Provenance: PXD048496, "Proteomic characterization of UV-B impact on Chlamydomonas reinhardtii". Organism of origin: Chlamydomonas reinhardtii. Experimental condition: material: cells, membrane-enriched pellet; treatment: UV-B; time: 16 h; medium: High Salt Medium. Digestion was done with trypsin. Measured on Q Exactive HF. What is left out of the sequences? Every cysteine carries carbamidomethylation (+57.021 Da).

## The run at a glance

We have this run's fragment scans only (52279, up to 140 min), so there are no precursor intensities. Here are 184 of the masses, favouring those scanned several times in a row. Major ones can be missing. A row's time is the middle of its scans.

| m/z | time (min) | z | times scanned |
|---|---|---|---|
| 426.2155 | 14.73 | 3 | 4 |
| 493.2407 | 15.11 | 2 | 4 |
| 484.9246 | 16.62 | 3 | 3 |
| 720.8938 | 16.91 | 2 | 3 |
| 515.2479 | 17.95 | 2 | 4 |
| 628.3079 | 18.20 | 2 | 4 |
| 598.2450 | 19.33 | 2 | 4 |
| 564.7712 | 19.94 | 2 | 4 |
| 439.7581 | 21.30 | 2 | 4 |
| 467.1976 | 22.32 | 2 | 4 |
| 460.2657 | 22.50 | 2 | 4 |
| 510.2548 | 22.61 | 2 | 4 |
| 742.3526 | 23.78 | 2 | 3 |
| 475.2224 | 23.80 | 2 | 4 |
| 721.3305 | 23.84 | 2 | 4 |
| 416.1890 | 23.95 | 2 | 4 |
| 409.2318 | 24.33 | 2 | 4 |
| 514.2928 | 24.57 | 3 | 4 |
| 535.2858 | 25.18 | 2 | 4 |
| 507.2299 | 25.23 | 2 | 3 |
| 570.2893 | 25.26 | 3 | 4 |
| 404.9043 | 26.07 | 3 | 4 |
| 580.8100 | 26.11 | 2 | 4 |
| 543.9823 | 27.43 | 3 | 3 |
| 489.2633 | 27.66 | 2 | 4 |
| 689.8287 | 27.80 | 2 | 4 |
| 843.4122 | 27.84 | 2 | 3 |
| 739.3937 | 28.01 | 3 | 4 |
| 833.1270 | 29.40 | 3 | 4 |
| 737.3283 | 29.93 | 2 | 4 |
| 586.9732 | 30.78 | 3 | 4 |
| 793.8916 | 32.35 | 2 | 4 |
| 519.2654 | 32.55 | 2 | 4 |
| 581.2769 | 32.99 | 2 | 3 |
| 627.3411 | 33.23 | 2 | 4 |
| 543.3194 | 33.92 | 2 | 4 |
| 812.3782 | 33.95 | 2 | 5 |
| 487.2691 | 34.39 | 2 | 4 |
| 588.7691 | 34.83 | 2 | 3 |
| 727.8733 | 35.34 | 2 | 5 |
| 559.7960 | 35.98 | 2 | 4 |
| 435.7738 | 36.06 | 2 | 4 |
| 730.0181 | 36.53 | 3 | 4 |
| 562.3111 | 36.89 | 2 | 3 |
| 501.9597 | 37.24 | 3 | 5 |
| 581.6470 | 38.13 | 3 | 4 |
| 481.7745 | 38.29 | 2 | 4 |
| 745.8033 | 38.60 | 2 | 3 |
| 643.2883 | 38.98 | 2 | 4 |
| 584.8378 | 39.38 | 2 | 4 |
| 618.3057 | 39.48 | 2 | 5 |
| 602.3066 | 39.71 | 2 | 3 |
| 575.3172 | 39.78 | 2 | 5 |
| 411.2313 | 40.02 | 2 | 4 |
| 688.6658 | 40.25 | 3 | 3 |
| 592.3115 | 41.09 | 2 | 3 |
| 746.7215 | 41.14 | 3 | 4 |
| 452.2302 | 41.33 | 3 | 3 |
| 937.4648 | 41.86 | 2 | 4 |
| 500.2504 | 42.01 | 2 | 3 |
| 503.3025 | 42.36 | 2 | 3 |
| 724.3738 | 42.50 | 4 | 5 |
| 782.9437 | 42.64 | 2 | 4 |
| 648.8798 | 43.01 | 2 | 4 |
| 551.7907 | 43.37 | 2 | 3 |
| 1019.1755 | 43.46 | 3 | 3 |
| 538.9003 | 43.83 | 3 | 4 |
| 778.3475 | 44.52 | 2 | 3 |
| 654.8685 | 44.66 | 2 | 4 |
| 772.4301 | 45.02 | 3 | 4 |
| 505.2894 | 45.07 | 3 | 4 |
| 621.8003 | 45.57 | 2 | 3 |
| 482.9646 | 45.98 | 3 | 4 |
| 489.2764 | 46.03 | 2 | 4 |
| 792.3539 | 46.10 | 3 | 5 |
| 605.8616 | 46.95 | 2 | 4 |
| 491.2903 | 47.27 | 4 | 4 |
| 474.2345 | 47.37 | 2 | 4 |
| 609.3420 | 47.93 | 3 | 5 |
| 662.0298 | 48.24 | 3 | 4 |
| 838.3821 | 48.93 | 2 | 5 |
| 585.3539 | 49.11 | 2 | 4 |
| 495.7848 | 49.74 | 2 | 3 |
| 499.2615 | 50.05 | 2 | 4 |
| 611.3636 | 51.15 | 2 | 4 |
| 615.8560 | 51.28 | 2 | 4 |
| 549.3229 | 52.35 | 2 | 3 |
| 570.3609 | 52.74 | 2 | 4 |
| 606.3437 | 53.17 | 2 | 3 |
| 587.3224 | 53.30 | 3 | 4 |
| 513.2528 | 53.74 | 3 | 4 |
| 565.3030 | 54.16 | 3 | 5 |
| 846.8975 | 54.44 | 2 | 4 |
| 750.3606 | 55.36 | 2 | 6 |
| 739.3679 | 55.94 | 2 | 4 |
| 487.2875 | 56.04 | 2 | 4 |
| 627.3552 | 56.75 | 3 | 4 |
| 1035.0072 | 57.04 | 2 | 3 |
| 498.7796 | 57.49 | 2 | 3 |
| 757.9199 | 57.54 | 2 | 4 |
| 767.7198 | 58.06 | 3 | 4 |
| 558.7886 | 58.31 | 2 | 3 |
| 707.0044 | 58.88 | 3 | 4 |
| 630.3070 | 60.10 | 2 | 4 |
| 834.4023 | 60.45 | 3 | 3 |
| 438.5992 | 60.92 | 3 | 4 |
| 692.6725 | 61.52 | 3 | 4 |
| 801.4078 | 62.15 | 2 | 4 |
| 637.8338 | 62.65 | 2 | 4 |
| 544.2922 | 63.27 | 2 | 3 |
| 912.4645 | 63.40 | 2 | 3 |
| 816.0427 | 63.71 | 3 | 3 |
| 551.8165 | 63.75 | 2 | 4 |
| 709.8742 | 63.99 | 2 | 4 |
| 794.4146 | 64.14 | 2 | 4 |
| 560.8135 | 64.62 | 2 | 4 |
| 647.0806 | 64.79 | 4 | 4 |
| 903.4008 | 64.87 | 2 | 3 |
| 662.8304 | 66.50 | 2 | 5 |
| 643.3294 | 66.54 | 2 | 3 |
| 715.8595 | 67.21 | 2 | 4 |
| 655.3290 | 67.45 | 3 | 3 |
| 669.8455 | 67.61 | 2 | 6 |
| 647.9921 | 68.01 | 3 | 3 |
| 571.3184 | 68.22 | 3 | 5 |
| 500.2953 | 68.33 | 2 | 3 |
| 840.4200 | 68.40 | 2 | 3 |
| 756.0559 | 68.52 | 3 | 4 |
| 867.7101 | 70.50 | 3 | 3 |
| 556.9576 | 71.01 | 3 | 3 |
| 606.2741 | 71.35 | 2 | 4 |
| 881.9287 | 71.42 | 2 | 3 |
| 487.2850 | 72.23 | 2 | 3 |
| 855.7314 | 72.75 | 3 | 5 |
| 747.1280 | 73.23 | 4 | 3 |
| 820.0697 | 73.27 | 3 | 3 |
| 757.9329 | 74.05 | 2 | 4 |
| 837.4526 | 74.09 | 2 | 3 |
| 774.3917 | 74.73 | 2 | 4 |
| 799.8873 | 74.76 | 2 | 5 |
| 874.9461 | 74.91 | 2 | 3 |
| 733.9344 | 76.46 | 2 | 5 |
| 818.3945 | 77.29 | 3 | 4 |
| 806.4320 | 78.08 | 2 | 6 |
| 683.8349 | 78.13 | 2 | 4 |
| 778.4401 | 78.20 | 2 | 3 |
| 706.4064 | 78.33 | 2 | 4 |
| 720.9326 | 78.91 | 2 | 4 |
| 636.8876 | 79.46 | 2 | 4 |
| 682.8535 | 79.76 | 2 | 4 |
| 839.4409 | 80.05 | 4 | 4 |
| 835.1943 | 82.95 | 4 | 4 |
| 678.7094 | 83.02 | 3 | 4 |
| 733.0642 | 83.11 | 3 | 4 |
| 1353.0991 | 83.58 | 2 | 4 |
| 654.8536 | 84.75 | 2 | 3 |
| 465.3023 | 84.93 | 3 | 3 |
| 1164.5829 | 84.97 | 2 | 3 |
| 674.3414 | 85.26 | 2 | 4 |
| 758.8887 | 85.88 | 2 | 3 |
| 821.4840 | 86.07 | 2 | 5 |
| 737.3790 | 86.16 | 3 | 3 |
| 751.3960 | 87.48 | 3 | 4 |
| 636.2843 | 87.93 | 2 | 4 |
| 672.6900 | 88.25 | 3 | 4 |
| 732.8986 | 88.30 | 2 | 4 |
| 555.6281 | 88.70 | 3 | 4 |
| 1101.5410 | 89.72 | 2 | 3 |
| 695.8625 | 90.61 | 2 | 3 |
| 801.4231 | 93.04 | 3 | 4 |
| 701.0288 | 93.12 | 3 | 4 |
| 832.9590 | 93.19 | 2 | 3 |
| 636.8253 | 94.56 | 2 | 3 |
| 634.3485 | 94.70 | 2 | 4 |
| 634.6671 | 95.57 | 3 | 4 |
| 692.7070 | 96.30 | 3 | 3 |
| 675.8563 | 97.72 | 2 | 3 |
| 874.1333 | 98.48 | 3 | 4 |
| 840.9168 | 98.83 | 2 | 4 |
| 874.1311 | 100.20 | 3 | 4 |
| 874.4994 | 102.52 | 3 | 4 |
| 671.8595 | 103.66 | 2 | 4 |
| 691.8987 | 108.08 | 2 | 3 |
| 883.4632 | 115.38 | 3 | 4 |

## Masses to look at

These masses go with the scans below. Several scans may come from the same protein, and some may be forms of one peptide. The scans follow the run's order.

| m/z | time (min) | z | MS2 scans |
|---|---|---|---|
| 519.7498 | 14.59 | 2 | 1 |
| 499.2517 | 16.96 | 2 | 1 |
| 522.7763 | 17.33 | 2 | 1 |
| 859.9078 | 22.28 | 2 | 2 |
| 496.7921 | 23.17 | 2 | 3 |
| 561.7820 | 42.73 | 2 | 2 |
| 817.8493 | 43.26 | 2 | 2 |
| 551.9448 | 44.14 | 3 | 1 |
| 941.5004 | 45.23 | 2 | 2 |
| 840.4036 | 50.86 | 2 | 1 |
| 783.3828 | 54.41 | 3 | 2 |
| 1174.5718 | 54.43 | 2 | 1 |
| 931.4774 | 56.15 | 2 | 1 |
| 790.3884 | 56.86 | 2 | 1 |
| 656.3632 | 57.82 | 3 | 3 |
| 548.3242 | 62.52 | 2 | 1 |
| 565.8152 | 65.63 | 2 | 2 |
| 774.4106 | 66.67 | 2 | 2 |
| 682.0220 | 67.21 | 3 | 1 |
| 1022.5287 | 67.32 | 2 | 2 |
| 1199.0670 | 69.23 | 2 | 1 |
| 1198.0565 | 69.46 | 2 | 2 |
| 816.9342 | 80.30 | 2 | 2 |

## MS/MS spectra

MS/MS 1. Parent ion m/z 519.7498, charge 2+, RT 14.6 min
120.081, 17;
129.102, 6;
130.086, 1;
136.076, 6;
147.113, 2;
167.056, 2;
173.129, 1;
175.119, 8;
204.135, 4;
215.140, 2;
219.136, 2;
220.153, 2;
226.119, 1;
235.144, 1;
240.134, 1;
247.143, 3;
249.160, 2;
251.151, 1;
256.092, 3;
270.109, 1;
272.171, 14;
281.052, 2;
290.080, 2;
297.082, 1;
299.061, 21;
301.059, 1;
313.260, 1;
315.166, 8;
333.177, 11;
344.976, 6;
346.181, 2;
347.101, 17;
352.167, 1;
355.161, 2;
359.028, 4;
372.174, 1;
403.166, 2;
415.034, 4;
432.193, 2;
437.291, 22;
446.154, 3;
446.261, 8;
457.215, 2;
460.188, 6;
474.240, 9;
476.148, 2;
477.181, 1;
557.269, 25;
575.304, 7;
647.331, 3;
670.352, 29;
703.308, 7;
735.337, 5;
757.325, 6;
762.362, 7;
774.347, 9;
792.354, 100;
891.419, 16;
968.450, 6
Matched peaks:
| m/z | ion |
|---|---|
| 120.081 | Imm-F |
| 129.102 | y_1-H2O |
| 130.086 | y_1-NH3 |
| 147.113 | y_1 |
| 204.135 | y_2 |
| 247.143 | b_2 |
| 290.080 | CE internal |
| 315.166 | y_3-H2O |
| 333.177 | y_3 |
| 347.101 | GCE internal |
| 372.174 | EIE internal |
| 403.166 | CEI internal |
| 446.261 | y_4 |
| 460.188 | GCEI internal |
| 575.304 | y_5 |
| 735.337 | y_6 |
| 774.347 | y_7-H2O |
| 792.354 | y_7 |
| 891.419 | y_8 |
Sequence: FVGCEIEGK
Confidence in the match: 99%
From: Phosphoglycerate dehydrogenase (CHLRE_07g344400v5, A0A2K3DKV5)

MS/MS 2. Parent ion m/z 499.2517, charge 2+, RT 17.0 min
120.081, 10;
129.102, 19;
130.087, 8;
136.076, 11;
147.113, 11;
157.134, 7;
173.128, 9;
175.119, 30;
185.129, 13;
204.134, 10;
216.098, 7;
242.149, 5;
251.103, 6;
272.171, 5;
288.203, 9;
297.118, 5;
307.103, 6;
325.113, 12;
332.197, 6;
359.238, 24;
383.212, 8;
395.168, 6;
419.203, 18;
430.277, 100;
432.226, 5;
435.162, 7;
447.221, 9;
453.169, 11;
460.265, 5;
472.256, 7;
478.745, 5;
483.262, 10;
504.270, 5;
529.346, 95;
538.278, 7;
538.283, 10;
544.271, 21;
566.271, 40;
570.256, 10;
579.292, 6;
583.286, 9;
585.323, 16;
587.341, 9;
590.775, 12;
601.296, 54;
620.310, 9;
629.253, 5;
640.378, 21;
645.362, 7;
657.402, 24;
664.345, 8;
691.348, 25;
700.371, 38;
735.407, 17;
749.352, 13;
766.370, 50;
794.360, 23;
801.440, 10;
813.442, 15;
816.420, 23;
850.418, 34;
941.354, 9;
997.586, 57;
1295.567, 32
Matched peaks:
| m/z | ion |
|---|---|
| 120.081 | Imm-F |
| 129.102 | y_1-H2O |
| 130.087 | y_1-NH3 |
| 147.113 | y_1 |
| 204.134 | y_2 |
| 419.203 | b_3 |
| 432.226 | y_4 |
| 538.278 | a_4 |
| 566.271 | b_4 |
| 579.292 | y_5 |
| 735.407 | y_6 |
| 766.370 | a_6 |
| 794.360 | b_6 |
| 850.418 | y_7 |
Sequence: FDRFPMGK
Confidence in the match: 99%
From: Acetohydroxy-acid reductoisomerase (CHLRE_10g434750v5, A8IAT4)

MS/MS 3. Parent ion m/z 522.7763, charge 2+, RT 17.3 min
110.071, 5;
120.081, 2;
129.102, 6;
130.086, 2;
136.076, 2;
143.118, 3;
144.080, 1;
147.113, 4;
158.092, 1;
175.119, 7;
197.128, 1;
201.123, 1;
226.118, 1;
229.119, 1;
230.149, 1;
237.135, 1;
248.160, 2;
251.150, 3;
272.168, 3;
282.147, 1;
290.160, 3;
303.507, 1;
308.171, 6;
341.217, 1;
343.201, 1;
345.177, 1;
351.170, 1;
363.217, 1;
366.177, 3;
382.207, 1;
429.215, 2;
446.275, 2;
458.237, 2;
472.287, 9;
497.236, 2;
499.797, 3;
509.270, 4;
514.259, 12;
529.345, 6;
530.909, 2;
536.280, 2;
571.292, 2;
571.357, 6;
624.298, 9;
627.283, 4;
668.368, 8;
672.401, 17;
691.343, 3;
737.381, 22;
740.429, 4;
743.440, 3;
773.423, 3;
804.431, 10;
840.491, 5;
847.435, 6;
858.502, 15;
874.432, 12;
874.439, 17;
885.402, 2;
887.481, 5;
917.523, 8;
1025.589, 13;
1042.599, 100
Matched peaks:
| m/z | ion |
|---|---|
| 110.071 | Imm-H |
| 120.081 | Imm-F |
| 129.102 | y_1-H2O |
| 130.086 | y_1-NH3 |
| 143.118 | a_2 |
| 147.113 | y_1 |
| 230.149 | y_2-H2O |
| 248.160 | y_2 |
| 290.160 | b_3-H2O |
| 308.171 | b_3 |
| 345.177 | y_3-NH3 |
| 366.177 | HLD internal |
| 429.215 | y_7-NH3++ |
| 509.270 | y_4 |
| 514.259 | prec-NH3++ |
| 536.280 | b_5 |
| 624.298 | y_5 |
| 737.381 | y_6 |
| 874.439 | y_7 |
Sequence: AVHLDFNTK
Confidence in the match: 99%
From: Acetohydroxy-acid reductoisomerase (CHLRE_10g434750v5, A8IAT4)

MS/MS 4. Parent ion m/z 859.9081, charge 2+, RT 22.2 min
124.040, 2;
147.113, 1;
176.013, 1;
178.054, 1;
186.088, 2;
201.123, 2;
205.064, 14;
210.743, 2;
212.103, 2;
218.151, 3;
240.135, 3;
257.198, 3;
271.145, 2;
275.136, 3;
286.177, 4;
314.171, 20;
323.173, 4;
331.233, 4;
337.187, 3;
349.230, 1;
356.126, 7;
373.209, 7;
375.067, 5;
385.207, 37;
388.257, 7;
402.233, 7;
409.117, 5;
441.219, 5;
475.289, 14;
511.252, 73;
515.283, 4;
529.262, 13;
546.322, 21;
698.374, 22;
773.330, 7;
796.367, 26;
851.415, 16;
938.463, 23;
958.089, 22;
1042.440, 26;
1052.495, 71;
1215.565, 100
Matched peaks:
| m/z | ion |
|---|---|
| 147.113 | y_1 |
| 205.064 | b_2 |
| 257.198 | y_2-H2O |
| 373.209 | y_3-NH3 |
| 851.415 | y_7 |
| 938.463 | y_8 |
| 1052.495 | y_9 |
| 1215.565 | y_10 |
Sequence: GM[Oxidation]LSVYNSFNEADKK
Confidence in the match: 90%
From: Acetohydroxy-acid reductoisomerase (CHLRE_10g434750v5, A8IAT4)

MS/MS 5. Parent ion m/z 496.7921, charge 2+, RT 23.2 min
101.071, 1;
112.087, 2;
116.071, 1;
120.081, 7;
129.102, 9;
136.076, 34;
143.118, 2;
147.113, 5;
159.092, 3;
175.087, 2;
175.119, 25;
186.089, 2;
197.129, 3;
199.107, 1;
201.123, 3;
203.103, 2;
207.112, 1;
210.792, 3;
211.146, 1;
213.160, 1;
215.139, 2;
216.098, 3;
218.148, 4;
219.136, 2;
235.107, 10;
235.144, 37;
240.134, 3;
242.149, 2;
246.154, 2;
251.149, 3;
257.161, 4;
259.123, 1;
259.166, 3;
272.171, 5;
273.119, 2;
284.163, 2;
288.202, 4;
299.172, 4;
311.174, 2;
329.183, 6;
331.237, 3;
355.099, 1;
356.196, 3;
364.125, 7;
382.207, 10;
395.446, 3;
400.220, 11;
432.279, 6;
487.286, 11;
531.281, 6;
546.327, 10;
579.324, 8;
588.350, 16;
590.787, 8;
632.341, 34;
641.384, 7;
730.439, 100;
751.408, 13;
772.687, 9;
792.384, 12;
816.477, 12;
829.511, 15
Matched peaks:
| m/z | ion |
|---|---|
| 129.102 | y_1-H2O |
| 136.076 | Imm-Y |
| 147.113 | y_1 |
| 197.129 | TL-H2O internal |
| 201.123 | y_2-NH3 |
| 215.139 | TL internal |
| 216.098 | NT internal |
| 218.148 | y_2 |
| 235.144 | a_2 |
| 299.172 | ALN internal |
| 329.183 | LNT internal |
| 331.237 | y_3 |
| 400.220 | ALNT internal |
| 432.279 | y_4 |
| 546.327 | y_5 |
| 730.439 | y_7 |
| 829.511 | y_8 |
Sequence: YVALNTLAK
Confidence in the match: 99%
From: AP-1 complex subunit gamma (CHLRE_16g676650v5, A0A2K3CVC5)

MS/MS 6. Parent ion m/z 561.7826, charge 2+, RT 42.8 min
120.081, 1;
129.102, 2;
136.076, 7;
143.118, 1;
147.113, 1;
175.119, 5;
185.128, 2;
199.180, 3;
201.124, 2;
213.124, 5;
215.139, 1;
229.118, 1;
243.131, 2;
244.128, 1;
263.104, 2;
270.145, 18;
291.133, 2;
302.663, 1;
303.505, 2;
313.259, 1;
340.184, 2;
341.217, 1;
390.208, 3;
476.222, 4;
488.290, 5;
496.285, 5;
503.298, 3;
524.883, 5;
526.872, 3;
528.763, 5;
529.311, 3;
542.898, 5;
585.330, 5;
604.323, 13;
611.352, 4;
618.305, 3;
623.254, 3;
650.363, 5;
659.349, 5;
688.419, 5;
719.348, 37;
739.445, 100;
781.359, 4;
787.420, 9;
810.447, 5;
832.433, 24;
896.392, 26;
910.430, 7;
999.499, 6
Matched peaks: no ion series assigned
Sequence: no confident match

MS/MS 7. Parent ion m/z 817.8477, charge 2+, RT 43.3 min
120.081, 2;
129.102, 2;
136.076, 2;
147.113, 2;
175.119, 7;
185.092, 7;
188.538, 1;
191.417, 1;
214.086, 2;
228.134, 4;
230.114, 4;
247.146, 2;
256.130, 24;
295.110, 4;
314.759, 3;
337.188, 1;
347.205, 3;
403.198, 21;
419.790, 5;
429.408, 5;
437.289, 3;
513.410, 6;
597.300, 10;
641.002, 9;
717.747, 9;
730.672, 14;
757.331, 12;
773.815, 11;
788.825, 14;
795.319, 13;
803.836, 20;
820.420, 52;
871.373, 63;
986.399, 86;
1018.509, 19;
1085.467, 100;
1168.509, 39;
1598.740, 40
Matched peaks:
| m/z | ion |
|---|---|
| 120.081 | Imm-F |
| 136.076 | Imm-Y |
| 175.119 | y_1 |
| 185.092 | b_2 |
| 228.134 | a_3 |
| 256.130 | b_3 |
| 295.110 | FM[Oxidation] internal |
| 347.205 | y_3 |
| 403.198 | b_4 |
| 597.300 | y_5 |
| 757.331 | y_6 |
| 871.373 | y_7 |
| 986.399 | y_8 |
| 1085.467 | y_9 |
| 1168.509 | y_10-CH4SO |
Sequence: [Formyl]-GVAFM[Oxidation]VDNCSYTAR
Confidence in the match: 85%
From: Acetohydroxy-acid reductoisomerase (CHLRE_10g434750v5, A8IAT4)

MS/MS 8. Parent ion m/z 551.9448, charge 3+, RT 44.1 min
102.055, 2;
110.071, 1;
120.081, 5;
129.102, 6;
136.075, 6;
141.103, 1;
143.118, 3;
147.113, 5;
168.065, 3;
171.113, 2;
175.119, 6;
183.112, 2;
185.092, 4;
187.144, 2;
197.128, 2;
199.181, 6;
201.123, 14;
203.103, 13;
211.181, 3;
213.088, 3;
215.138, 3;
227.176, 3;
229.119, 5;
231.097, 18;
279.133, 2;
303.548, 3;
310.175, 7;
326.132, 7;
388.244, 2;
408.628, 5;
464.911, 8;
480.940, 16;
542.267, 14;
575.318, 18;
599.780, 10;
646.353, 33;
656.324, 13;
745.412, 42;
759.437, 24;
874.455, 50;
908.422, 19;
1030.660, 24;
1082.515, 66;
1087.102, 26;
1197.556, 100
Matched peaks:
| m/z | ion |
|---|---|
| 102.055 | Imm-E |
| 129.102 | y_1-H2O |
| 136.075 | Imm-Y |
| 147.113 | y_1 |
| 203.103 | a_2 |
| 213.088 | b_2-H2O |
| 231.097 | b_2 |
| 310.175 | y_2 |
| 1197.556 | y_10 |
Sequence: TEIIDGEALRDMYK
Confidence in the match: 90%
From: Phosphoglycerate dehydrogenase (CHLRE_07g344400v5, A0A2K3DKV5)

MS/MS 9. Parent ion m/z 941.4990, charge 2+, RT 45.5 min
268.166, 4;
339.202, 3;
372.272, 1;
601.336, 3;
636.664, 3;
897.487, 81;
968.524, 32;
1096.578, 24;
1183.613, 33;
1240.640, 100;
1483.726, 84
Matched peaks:
| m/z | ion |
|---|---|
| 268.166 | b_3-H2O |
| 601.336 | y_5 |
| 897.487 | y_8 |
| 968.524 | y_9 |
| 1096.578 | y_10 |
| 1183.613 | y_11 |
| 1240.640 | y_12 |
| 1483.726 | y_14 |
Sequence: VSVIGWGSQAPAQAQNLR
Confidence in the match: 90%
From: Acetohydroxy-acid reductoisomerase (CHLRE_10g434750v5, A8IAT4)

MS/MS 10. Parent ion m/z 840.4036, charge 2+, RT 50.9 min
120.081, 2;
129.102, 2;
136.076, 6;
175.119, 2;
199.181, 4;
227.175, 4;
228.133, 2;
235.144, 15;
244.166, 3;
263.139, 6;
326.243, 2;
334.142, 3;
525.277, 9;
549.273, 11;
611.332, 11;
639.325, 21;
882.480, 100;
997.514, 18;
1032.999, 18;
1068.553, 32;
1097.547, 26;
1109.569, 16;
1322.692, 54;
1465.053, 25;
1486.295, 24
Matched peaks:
| m/z | ion |
|---|---|
| 120.081 | Imm-F |
| 129.102 | y_1-H2O |
| 136.076 | Imm-Y |
| 235.144 | a_2 |
| 244.166 | y_2 |
| 263.139 | b_2 |
| 334.142 | DFA internal |
| 525.277 | y_5 |
| 639.325 | PFLSGH internal |
| 882.480 | y_8 |
| 997.514 | y_9 |
| 1068.553 | y_10 |
Sequence: YVSDFADPFLSGHPK
Confidence in the match: 90%
From: a variant or close relative of Phosphoglycerate dehydrogenase (CHLRE_07g344400v5, A0A2K3DKV5)

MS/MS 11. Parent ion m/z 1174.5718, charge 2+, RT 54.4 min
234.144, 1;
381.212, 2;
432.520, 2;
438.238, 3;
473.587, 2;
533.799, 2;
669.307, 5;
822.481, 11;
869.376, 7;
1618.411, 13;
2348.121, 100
Matched peaks:
| m/z | ion |
|---|---|
| 234.144 | y_2 |
| 381.212 | y_3 |
| 438.238 | y_4 |
| 669.307 | y_6 |
| 822.481 | b_8 |
| 869.376 | y_8 |
| 2348.121 | prec |
Sequence: VAIGLRPDSPSWAEAEACGFSK
Confidence in the match: 90%
From: Acetohydroxy-acid reductoisomerase (CHLRE_10g434750v5, A8IAT4)

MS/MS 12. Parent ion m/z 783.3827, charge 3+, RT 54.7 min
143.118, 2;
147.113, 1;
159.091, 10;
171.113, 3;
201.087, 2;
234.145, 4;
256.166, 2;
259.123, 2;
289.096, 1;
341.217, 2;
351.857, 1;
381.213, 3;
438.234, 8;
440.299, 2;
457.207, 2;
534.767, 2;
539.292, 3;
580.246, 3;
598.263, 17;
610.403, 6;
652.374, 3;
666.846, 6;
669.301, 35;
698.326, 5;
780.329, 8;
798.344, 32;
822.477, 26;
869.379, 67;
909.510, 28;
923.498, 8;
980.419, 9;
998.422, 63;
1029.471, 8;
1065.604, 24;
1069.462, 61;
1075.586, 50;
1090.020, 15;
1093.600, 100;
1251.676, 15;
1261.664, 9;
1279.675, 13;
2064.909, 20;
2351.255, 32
The same neutral mass as scan 11, at another charge and at about the same time. Recurring here: that scan's b_8, y_2, y_3, y_4, y_6 and y_8.
Matched peaks:
| m/z | ion |
|---|---|
| 143.118 | a_2 |
| 147.113 | y_1 |
| 159.091 | Imm-W |
| 171.113 | b_2 |
| 201.087 | AE internal |
| 234.145 | y_2 |
| 289.096 | ACG internal |
| 341.217 | b_4 |
| 381.213 | y_3 |
| 438.234 | y_4 |
| 440.299 | IGLR internal |
| 598.263 | y_5 |
| 610.403 | b_6 |
| 669.301 | y_6 |
| 780.329 | y_7-H2O |
| 798.344 | y_7 |
| 822.477 | b_8 |
| 869.379 | y_8 |
| 909.510 | b_9 |
| 980.419 | y_9-H2O |
| 998.422 | y_9 |
| 1065.604 | a_11 |
| 1069.462 | y_10 |
| 1075.586 | b_11-H2O |
| 1093.600 | b_11 |
| 1251.676 | a_12 |
| 1261.664 | b_12-H2O |
| 1279.675 | b_12 |
Sequence: VAIGLRPDSPSWAEAEACGFSK
Confidence in the match: 99%
From: Acetohydroxy-acid reductoisomerase (CHLRE_10g434750v5, A8IAT4)

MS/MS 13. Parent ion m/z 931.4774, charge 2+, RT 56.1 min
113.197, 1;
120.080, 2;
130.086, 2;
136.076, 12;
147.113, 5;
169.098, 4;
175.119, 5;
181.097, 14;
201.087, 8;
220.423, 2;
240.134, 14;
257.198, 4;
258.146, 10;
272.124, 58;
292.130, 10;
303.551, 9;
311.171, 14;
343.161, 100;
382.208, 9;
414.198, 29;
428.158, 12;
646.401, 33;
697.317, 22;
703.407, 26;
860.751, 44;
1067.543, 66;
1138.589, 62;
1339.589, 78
Matched peaks:
| m/z | ion |
|---|---|
| 120.080 | Imm-F |
| 130.086 | y_1-NH3 |
| 136.076 | Imm-Y |
| 147.113 | y_1 |
| 169.098 | AP internal |
| 201.087 | b_2 |
| 240.134 | AAP internal |
| 272.124 | b_3 |
| 311.171 | AAAP internal |
| 343.161 | b_4 |
| 382.208 | PAAAA internal |
| 414.198 | b_5 |
| 703.407 | y_7 |
| 1067.543 | y_11 |
| 1138.589 | y_12 |
Sequence: [Formyl]-TAAAAPAAAAGGYSGPAFAIK
Confidence in the match: 40%
From: a variant or close relative of Phosphoglycerate dehydrogenase (CHLRE_07g344400v5, A0A2K3DKV5), if the peptide is right

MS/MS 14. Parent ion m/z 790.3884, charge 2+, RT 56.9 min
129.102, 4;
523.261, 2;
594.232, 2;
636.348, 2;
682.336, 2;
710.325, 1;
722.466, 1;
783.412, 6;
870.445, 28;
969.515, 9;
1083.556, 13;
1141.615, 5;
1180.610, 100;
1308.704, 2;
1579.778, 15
Matched peaks:
| m/z | ion |
|---|---|
| 523.261 | y_4 |
| 594.232 | b_5-NH3 |
| 636.348 | y_5 |
| 682.336 | a_6 |
| 710.325 | b_6 |
| 783.412 | y_6 |
| 870.445 | y_7 |
| 969.515 | y_8 |
| 1083.556 | y_9 |
| 1180.610 | y_10 |
| 1308.704 | y_11 |
Sequence: [Gln->pyro-Glu]-QCKPNVSFLNFSR
Confidence in the match: 99%
From: Phosphoglycerate dehydrogenase (CHLRE_07g344400v5, A0A2K3DKV5)

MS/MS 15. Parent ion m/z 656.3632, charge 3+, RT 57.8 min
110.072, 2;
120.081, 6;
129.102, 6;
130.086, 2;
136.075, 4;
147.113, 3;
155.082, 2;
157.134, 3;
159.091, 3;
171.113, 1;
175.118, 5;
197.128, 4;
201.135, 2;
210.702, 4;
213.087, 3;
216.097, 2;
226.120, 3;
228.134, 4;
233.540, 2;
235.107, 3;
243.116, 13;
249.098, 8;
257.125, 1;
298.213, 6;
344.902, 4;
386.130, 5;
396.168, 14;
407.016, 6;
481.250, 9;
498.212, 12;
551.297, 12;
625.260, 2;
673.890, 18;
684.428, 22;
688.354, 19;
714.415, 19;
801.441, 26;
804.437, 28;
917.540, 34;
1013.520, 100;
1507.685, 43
Matched peaks:
| m/z | ion |
|---|---|
| 110.072 | Imm-H |
| 136.075 | Imm-Y |
| 157.134 | a_2 |
| 175.118 | y_1 |
| 298.213 | b_3 |
| 551.297 | y_5 |
| 688.354 | y_6 |
| 801.441 | y_7 |
| 1013.520 | y_9 |
Sequence: ALLVQLTNTPDLHAYAAR
Confidence in the match: 90%
From: AP-1 complex subunit gamma (CHLRE_16g676650v5, A0A2K3CVC5)

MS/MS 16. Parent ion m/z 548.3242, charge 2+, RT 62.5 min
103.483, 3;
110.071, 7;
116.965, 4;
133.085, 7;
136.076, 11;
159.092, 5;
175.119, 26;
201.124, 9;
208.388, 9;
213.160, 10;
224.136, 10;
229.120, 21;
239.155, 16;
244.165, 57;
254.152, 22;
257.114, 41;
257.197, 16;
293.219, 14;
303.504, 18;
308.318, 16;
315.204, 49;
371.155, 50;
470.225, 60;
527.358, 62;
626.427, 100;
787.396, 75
Matched peaks:
| m/z | ion |
|---|---|
| 213.160 | VL internal |
| 229.120 | a_2 |
| 244.165 | y_2 |
| 257.114 | b_2 |
| 315.204 | y_3 |
| 371.155 | b_3 |
| 470.225 | b_4 |
| 527.358 | y_5 |
| 626.427 | y_6 |
Sequence: [Formyl]-DINVVLVAPK
Confidence in the match: 85%
From: Acetohydroxy-acid reductoisomerase (CHLRE_10g434750v5, A8IAT4)

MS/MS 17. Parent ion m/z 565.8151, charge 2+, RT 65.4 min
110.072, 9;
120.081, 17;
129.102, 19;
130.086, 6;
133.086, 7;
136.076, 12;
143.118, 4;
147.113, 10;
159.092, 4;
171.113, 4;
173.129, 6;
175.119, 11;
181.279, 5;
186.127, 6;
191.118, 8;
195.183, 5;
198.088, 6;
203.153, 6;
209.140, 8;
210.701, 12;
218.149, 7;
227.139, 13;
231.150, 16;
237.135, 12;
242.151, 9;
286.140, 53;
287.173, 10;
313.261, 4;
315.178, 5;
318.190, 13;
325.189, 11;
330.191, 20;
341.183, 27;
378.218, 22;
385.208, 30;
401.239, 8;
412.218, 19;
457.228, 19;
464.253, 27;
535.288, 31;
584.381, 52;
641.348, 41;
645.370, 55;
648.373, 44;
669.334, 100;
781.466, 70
Matched peaks:
| m/z | ion |
|---|---|
| 129.102 | y_1-H2O |
| 130.086 | y_1-NH3 |
| 147.113 | y_1 |
| 227.139 | b_2 |
| 242.151 | ALG internal |
| 287.173 | y_3-CH4SO |
| 341.183 | b_3 |
| 412.218 | b_4 |
| 464.253 | y_4 |
| 535.288 | y_5 |
| 648.373 | y_6 |
Sequence: [Formyl]-VVNAALALGM[Oxidation]K
Confidence in the match: 90%
From: Phosphoglycerate dehydrogenase (CHLRE_07g344400v5, A0A2K3DKV5)

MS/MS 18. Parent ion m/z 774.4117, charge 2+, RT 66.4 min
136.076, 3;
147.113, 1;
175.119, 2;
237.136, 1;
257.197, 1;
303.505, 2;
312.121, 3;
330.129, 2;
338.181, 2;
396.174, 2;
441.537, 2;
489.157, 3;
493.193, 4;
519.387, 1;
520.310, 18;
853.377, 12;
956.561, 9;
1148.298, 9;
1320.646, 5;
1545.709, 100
Matched peaks:
| m/z | ion |
|---|---|
| 136.076 | Imm-Y |
| 147.113 | y_1 |
| 312.121 | b_3-H2O |
| 330.129 | b_3 |
| 338.181 | TVH internal |
| 493.193 | b_4 |
| 520.310 | y_4 |
| 956.561 | y_8 |
Sequence: [Formyl]-VSDYVTVHVPYIK
Confidence in the match: 40%
From: Phosphoglycerate dehydrogenase (CHLRE_07g344400v5, A0A2K3DKV5), if the peptide is right

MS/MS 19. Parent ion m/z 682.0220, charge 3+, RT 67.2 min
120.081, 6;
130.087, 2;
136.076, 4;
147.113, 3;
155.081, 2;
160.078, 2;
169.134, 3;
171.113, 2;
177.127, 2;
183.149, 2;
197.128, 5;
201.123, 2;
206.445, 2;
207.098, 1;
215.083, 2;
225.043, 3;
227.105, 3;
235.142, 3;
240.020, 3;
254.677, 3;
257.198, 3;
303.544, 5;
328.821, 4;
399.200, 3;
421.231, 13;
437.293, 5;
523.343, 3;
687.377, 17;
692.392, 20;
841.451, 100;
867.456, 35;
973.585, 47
Matched peaks:
| m/z | ion |
|---|---|
| 120.081 | Imm-F |
| 130.087 | y_1-NH3 |
| 147.113 | y_1 |
| 155.081 | PG internal |
| 169.134 | PV-CO internal |
| 171.113 | LG internal |
| 197.128 | PV internal |
| 215.083 | b_2-H2O |
| 421.231 | y_9++ |
| 687.377 | y_7 |
| 841.451 | b_8 |
Sequence: MTELGIPVFNTPGANANAVK
Confidence in the match: 60%
From: Phosphoglycerate dehydrogenase (CHLRE_07g344400v5, A0A2K3DKV5), if the peptide is right

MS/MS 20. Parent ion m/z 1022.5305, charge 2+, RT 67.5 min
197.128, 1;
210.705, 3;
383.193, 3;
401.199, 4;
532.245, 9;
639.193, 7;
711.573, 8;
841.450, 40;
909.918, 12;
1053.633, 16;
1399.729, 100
Matched peaks:
| m/z | ion |
|---|---|
| 197.128 | PV internal |
| 532.245 | b_5 |
| 841.450 | b_8 |
| 1399.729 | y_14 |
Sequence: MTELGIPVFNTPGANANAVK
Confidence in the match: 60%
From: Phosphoglycerate dehydrogenase (CHLRE_07g344400v5, A0A2K3DKV5), if the peptide is right

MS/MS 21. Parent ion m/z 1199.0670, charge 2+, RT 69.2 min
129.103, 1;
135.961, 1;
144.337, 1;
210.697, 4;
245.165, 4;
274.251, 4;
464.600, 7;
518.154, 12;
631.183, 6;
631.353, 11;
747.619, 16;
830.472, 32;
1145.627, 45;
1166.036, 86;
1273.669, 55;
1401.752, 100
Matched peaks:
| m/z | ion |
|---|---|
| 830.472 | y_8 |
| 1145.627 | y_11 |
| 1273.669 | y_12 |
| 1401.752 | y_13 |
Sequence: Q[Deamidated]GMSDEEAFKQSVESITGPISR
Confidence in the match: 45%
Also possible: QGMSDEEAFKQSVESITGPISR with an M+1 precursor (10%)
The extra dalton could be deamidation or an isotope peak.
From: Acetohydroxy-acid reductoisomerase (CHLRE_10g434750v5, A8IAT4), if the peptide is right

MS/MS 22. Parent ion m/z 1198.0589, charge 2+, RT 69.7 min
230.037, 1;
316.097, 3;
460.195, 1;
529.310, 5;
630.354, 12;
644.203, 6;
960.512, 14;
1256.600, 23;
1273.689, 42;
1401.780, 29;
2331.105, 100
Matched peaks:
| m/z | ion |
|---|---|
| 316.097 | b_3 |
| 529.310 | y_5 |
| 630.354 | y_6 |
| 1273.689 | y_12 |
| 1401.780 | y_13 |
Sequence: [Gln->pyro-Glu]-QGM[Oxidation]SDEEAFKQSVESITGPISR
Confidence in the match: 60%
From: Acetohydroxy-acid reductoisomerase (CHLRE_10g434750v5, A8IAT4), if the peptide is right

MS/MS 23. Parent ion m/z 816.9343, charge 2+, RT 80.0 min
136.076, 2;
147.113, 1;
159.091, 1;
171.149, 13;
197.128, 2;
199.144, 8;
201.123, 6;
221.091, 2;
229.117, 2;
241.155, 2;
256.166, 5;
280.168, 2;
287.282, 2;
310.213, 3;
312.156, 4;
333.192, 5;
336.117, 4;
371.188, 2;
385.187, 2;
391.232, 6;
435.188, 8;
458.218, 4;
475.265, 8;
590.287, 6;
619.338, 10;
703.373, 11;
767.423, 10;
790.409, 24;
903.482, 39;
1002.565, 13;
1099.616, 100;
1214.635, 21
Matched peaks:
| m/z | ion |
|---|---|
| 136.076 | Imm-Y |
| 147.113 | y_1 |
| 159.091 | Imm-W |
| 171.149 | a_2 |
| 197.128 | PV internal |
| 199.144 | b_2 |
| 201.123 | LS internal |
| 221.091 | GY internal |
| 229.117 | LD internal |
| 256.166 | b_3 |
| 310.213 | PVL internal |
| 312.156 | DPV internal |
| 333.192 | y_2 |
| 336.117 | GYD internal |
| 435.188 | VGYD internal |
| 475.265 | y_4 |
| 590.287 | y_5 |
| 703.373 | y_6 |
| 790.409 | y_7 |
| 903.482 | y_8 |
| 1002.565 | y_9 |
| 1099.616 | y_10 |
| 1214.635 | y_11 |
Sequence: VVGYDPVLSLDAAWK
Confidence in the match: 99%
From: Phosphoglycerate dehydrogenase (CHLRE_07g344400v5, A0A2K3DKV5)

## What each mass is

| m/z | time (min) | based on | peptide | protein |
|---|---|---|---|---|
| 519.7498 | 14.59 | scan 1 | FVGCEIEGK | Phosphoglycerate dehydrogenase (A0A2K3DKV5) |
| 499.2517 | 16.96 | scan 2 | FDRFPMGK | Acetohydroxy-acid reductoisomerase (A8IAT4) |
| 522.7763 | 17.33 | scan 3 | AVHLDFNTK | Acetohydroxy-acid reductoisomerase (A8IAT4) |
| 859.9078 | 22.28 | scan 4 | GM[Oxidation]LSVYNSFNEADKK | Acetohydroxy-acid reductoisomerase (A8IAT4) |
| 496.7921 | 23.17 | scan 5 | YVALNTLAK | AP-1 complex subunit gamma (A0A2K3CVC5) |
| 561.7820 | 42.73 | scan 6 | not assigned | - |
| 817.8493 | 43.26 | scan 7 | [Formyl]-GVAFM[Oxidation]VDNCSYTAR | Acetohydroxy-acid reductoisomerase (A8IAT4) |
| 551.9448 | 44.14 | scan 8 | TEIIDGEALRDMYK | Phosphoglycerate dehydrogenase (A0A2K3DKV5) |
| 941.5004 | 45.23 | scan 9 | VSVIGWGSQAPAQAQNLR | Acetohydroxy-acid reductoisomerase (A8IAT4) |
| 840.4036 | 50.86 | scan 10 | YVSDFADPFLSGHPK | a variant or close relative of Phosphoglycerate dehydrogenase (A0A2K3DKV5) |
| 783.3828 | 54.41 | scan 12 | VAIGLRPDSPSWAEAEACGFSK | Acetohydroxy-acid reductoisomerase (A8IAT4) |
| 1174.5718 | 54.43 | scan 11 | VAIGLRPDSPSWAEAEACGFSK | Acetohydroxy-acid reductoisomerase (A8IAT4) |
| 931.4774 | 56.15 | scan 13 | [Formyl]-TAAAAPAAAAGGYSGPAFAIK (only a guess) | a variant or close relative of Phosphoglycerate dehydrogenase (A0A2K3DKV5), if the peptide is right |
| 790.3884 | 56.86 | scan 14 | [Gln->pyro-Glu]-QCKPNVSFLNFSR | Phosphoglycerate dehydrogenase (A0A2K3DKV5) |
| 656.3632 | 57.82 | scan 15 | ALLVQLTNTPDLHAYAAR | AP-1 complex subunit gamma (A0A2K3CVC5) |
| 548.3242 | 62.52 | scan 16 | [Formyl]-DINVVLVAPK | Acetohydroxy-acid reductoisomerase (A8IAT4) |
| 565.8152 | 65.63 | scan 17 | [Formyl]-VVNAALALGM[Oxidation]K | Phosphoglycerate dehydrogenase (A0A2K3DKV5) |
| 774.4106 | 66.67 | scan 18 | [Formyl]-VSDYVTVHVPYIK (only a guess) | Phosphoglycerate dehydrogenase (A0A2K3DKV5), if the peptide is right |
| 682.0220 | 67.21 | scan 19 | MTELGIPVFNTPGANANAVK (uncertain) | Phosphoglycerate dehydrogenase (A0A2K3DKV5), if the peptide is right |
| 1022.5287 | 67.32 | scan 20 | MTELGIPVFNTPGANANAVK (uncertain) | Phosphoglycerate dehydrogenase (A0A2K3DKV5), if the peptide is right |
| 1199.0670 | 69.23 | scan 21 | Q[Deamidated]GMSDEEAFKQSVESITGPISR (only a guess) | Acetohydroxy-acid reductoisomerase (A8IAT4), if the peptide is right |
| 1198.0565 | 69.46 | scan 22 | [Gln->pyro-Glu]-QGM[Oxidation]SDEEAFKQSVESITGPISR (uncertain) | Acetohydroxy-acid reductoisomerase (A8IAT4), if the peptide is right |
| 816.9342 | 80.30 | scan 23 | VVGYDPVLSLDAAWK | Phosphoglycerate dehydrogenase (A0A2K3DKV5) |

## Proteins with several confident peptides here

- Scans 1, 8, 10, 14, 17 and 23: 6 peptides of Phosphoglycerate dehydrogenase (CHLRE_07g344400v5, A0A2K3DKV5) or of its close relatives. Scans 13, 18, 19 and 20 may belong here too.
- Scans 2, 3, 4, 7, 9, 11, 12 and 16: 7 peptides of Acetohydroxy-acid reductoisomerase (CHLRE_10g434750v5, A8IAT4). These scans cover residues 39-47, 84-101, 113-134, 199-208, 324-338, 378-385 and 458-471 of its 555 residues. Scans 21 and 22 may belong here too.
- Scans 5 and 15: 2 peptides of AP-1 complex subunit gamma (CHLRE_16g676650v5, A0A2K3CVC5). These scans cover residues 325-333 and 439-456 of its 876 residues.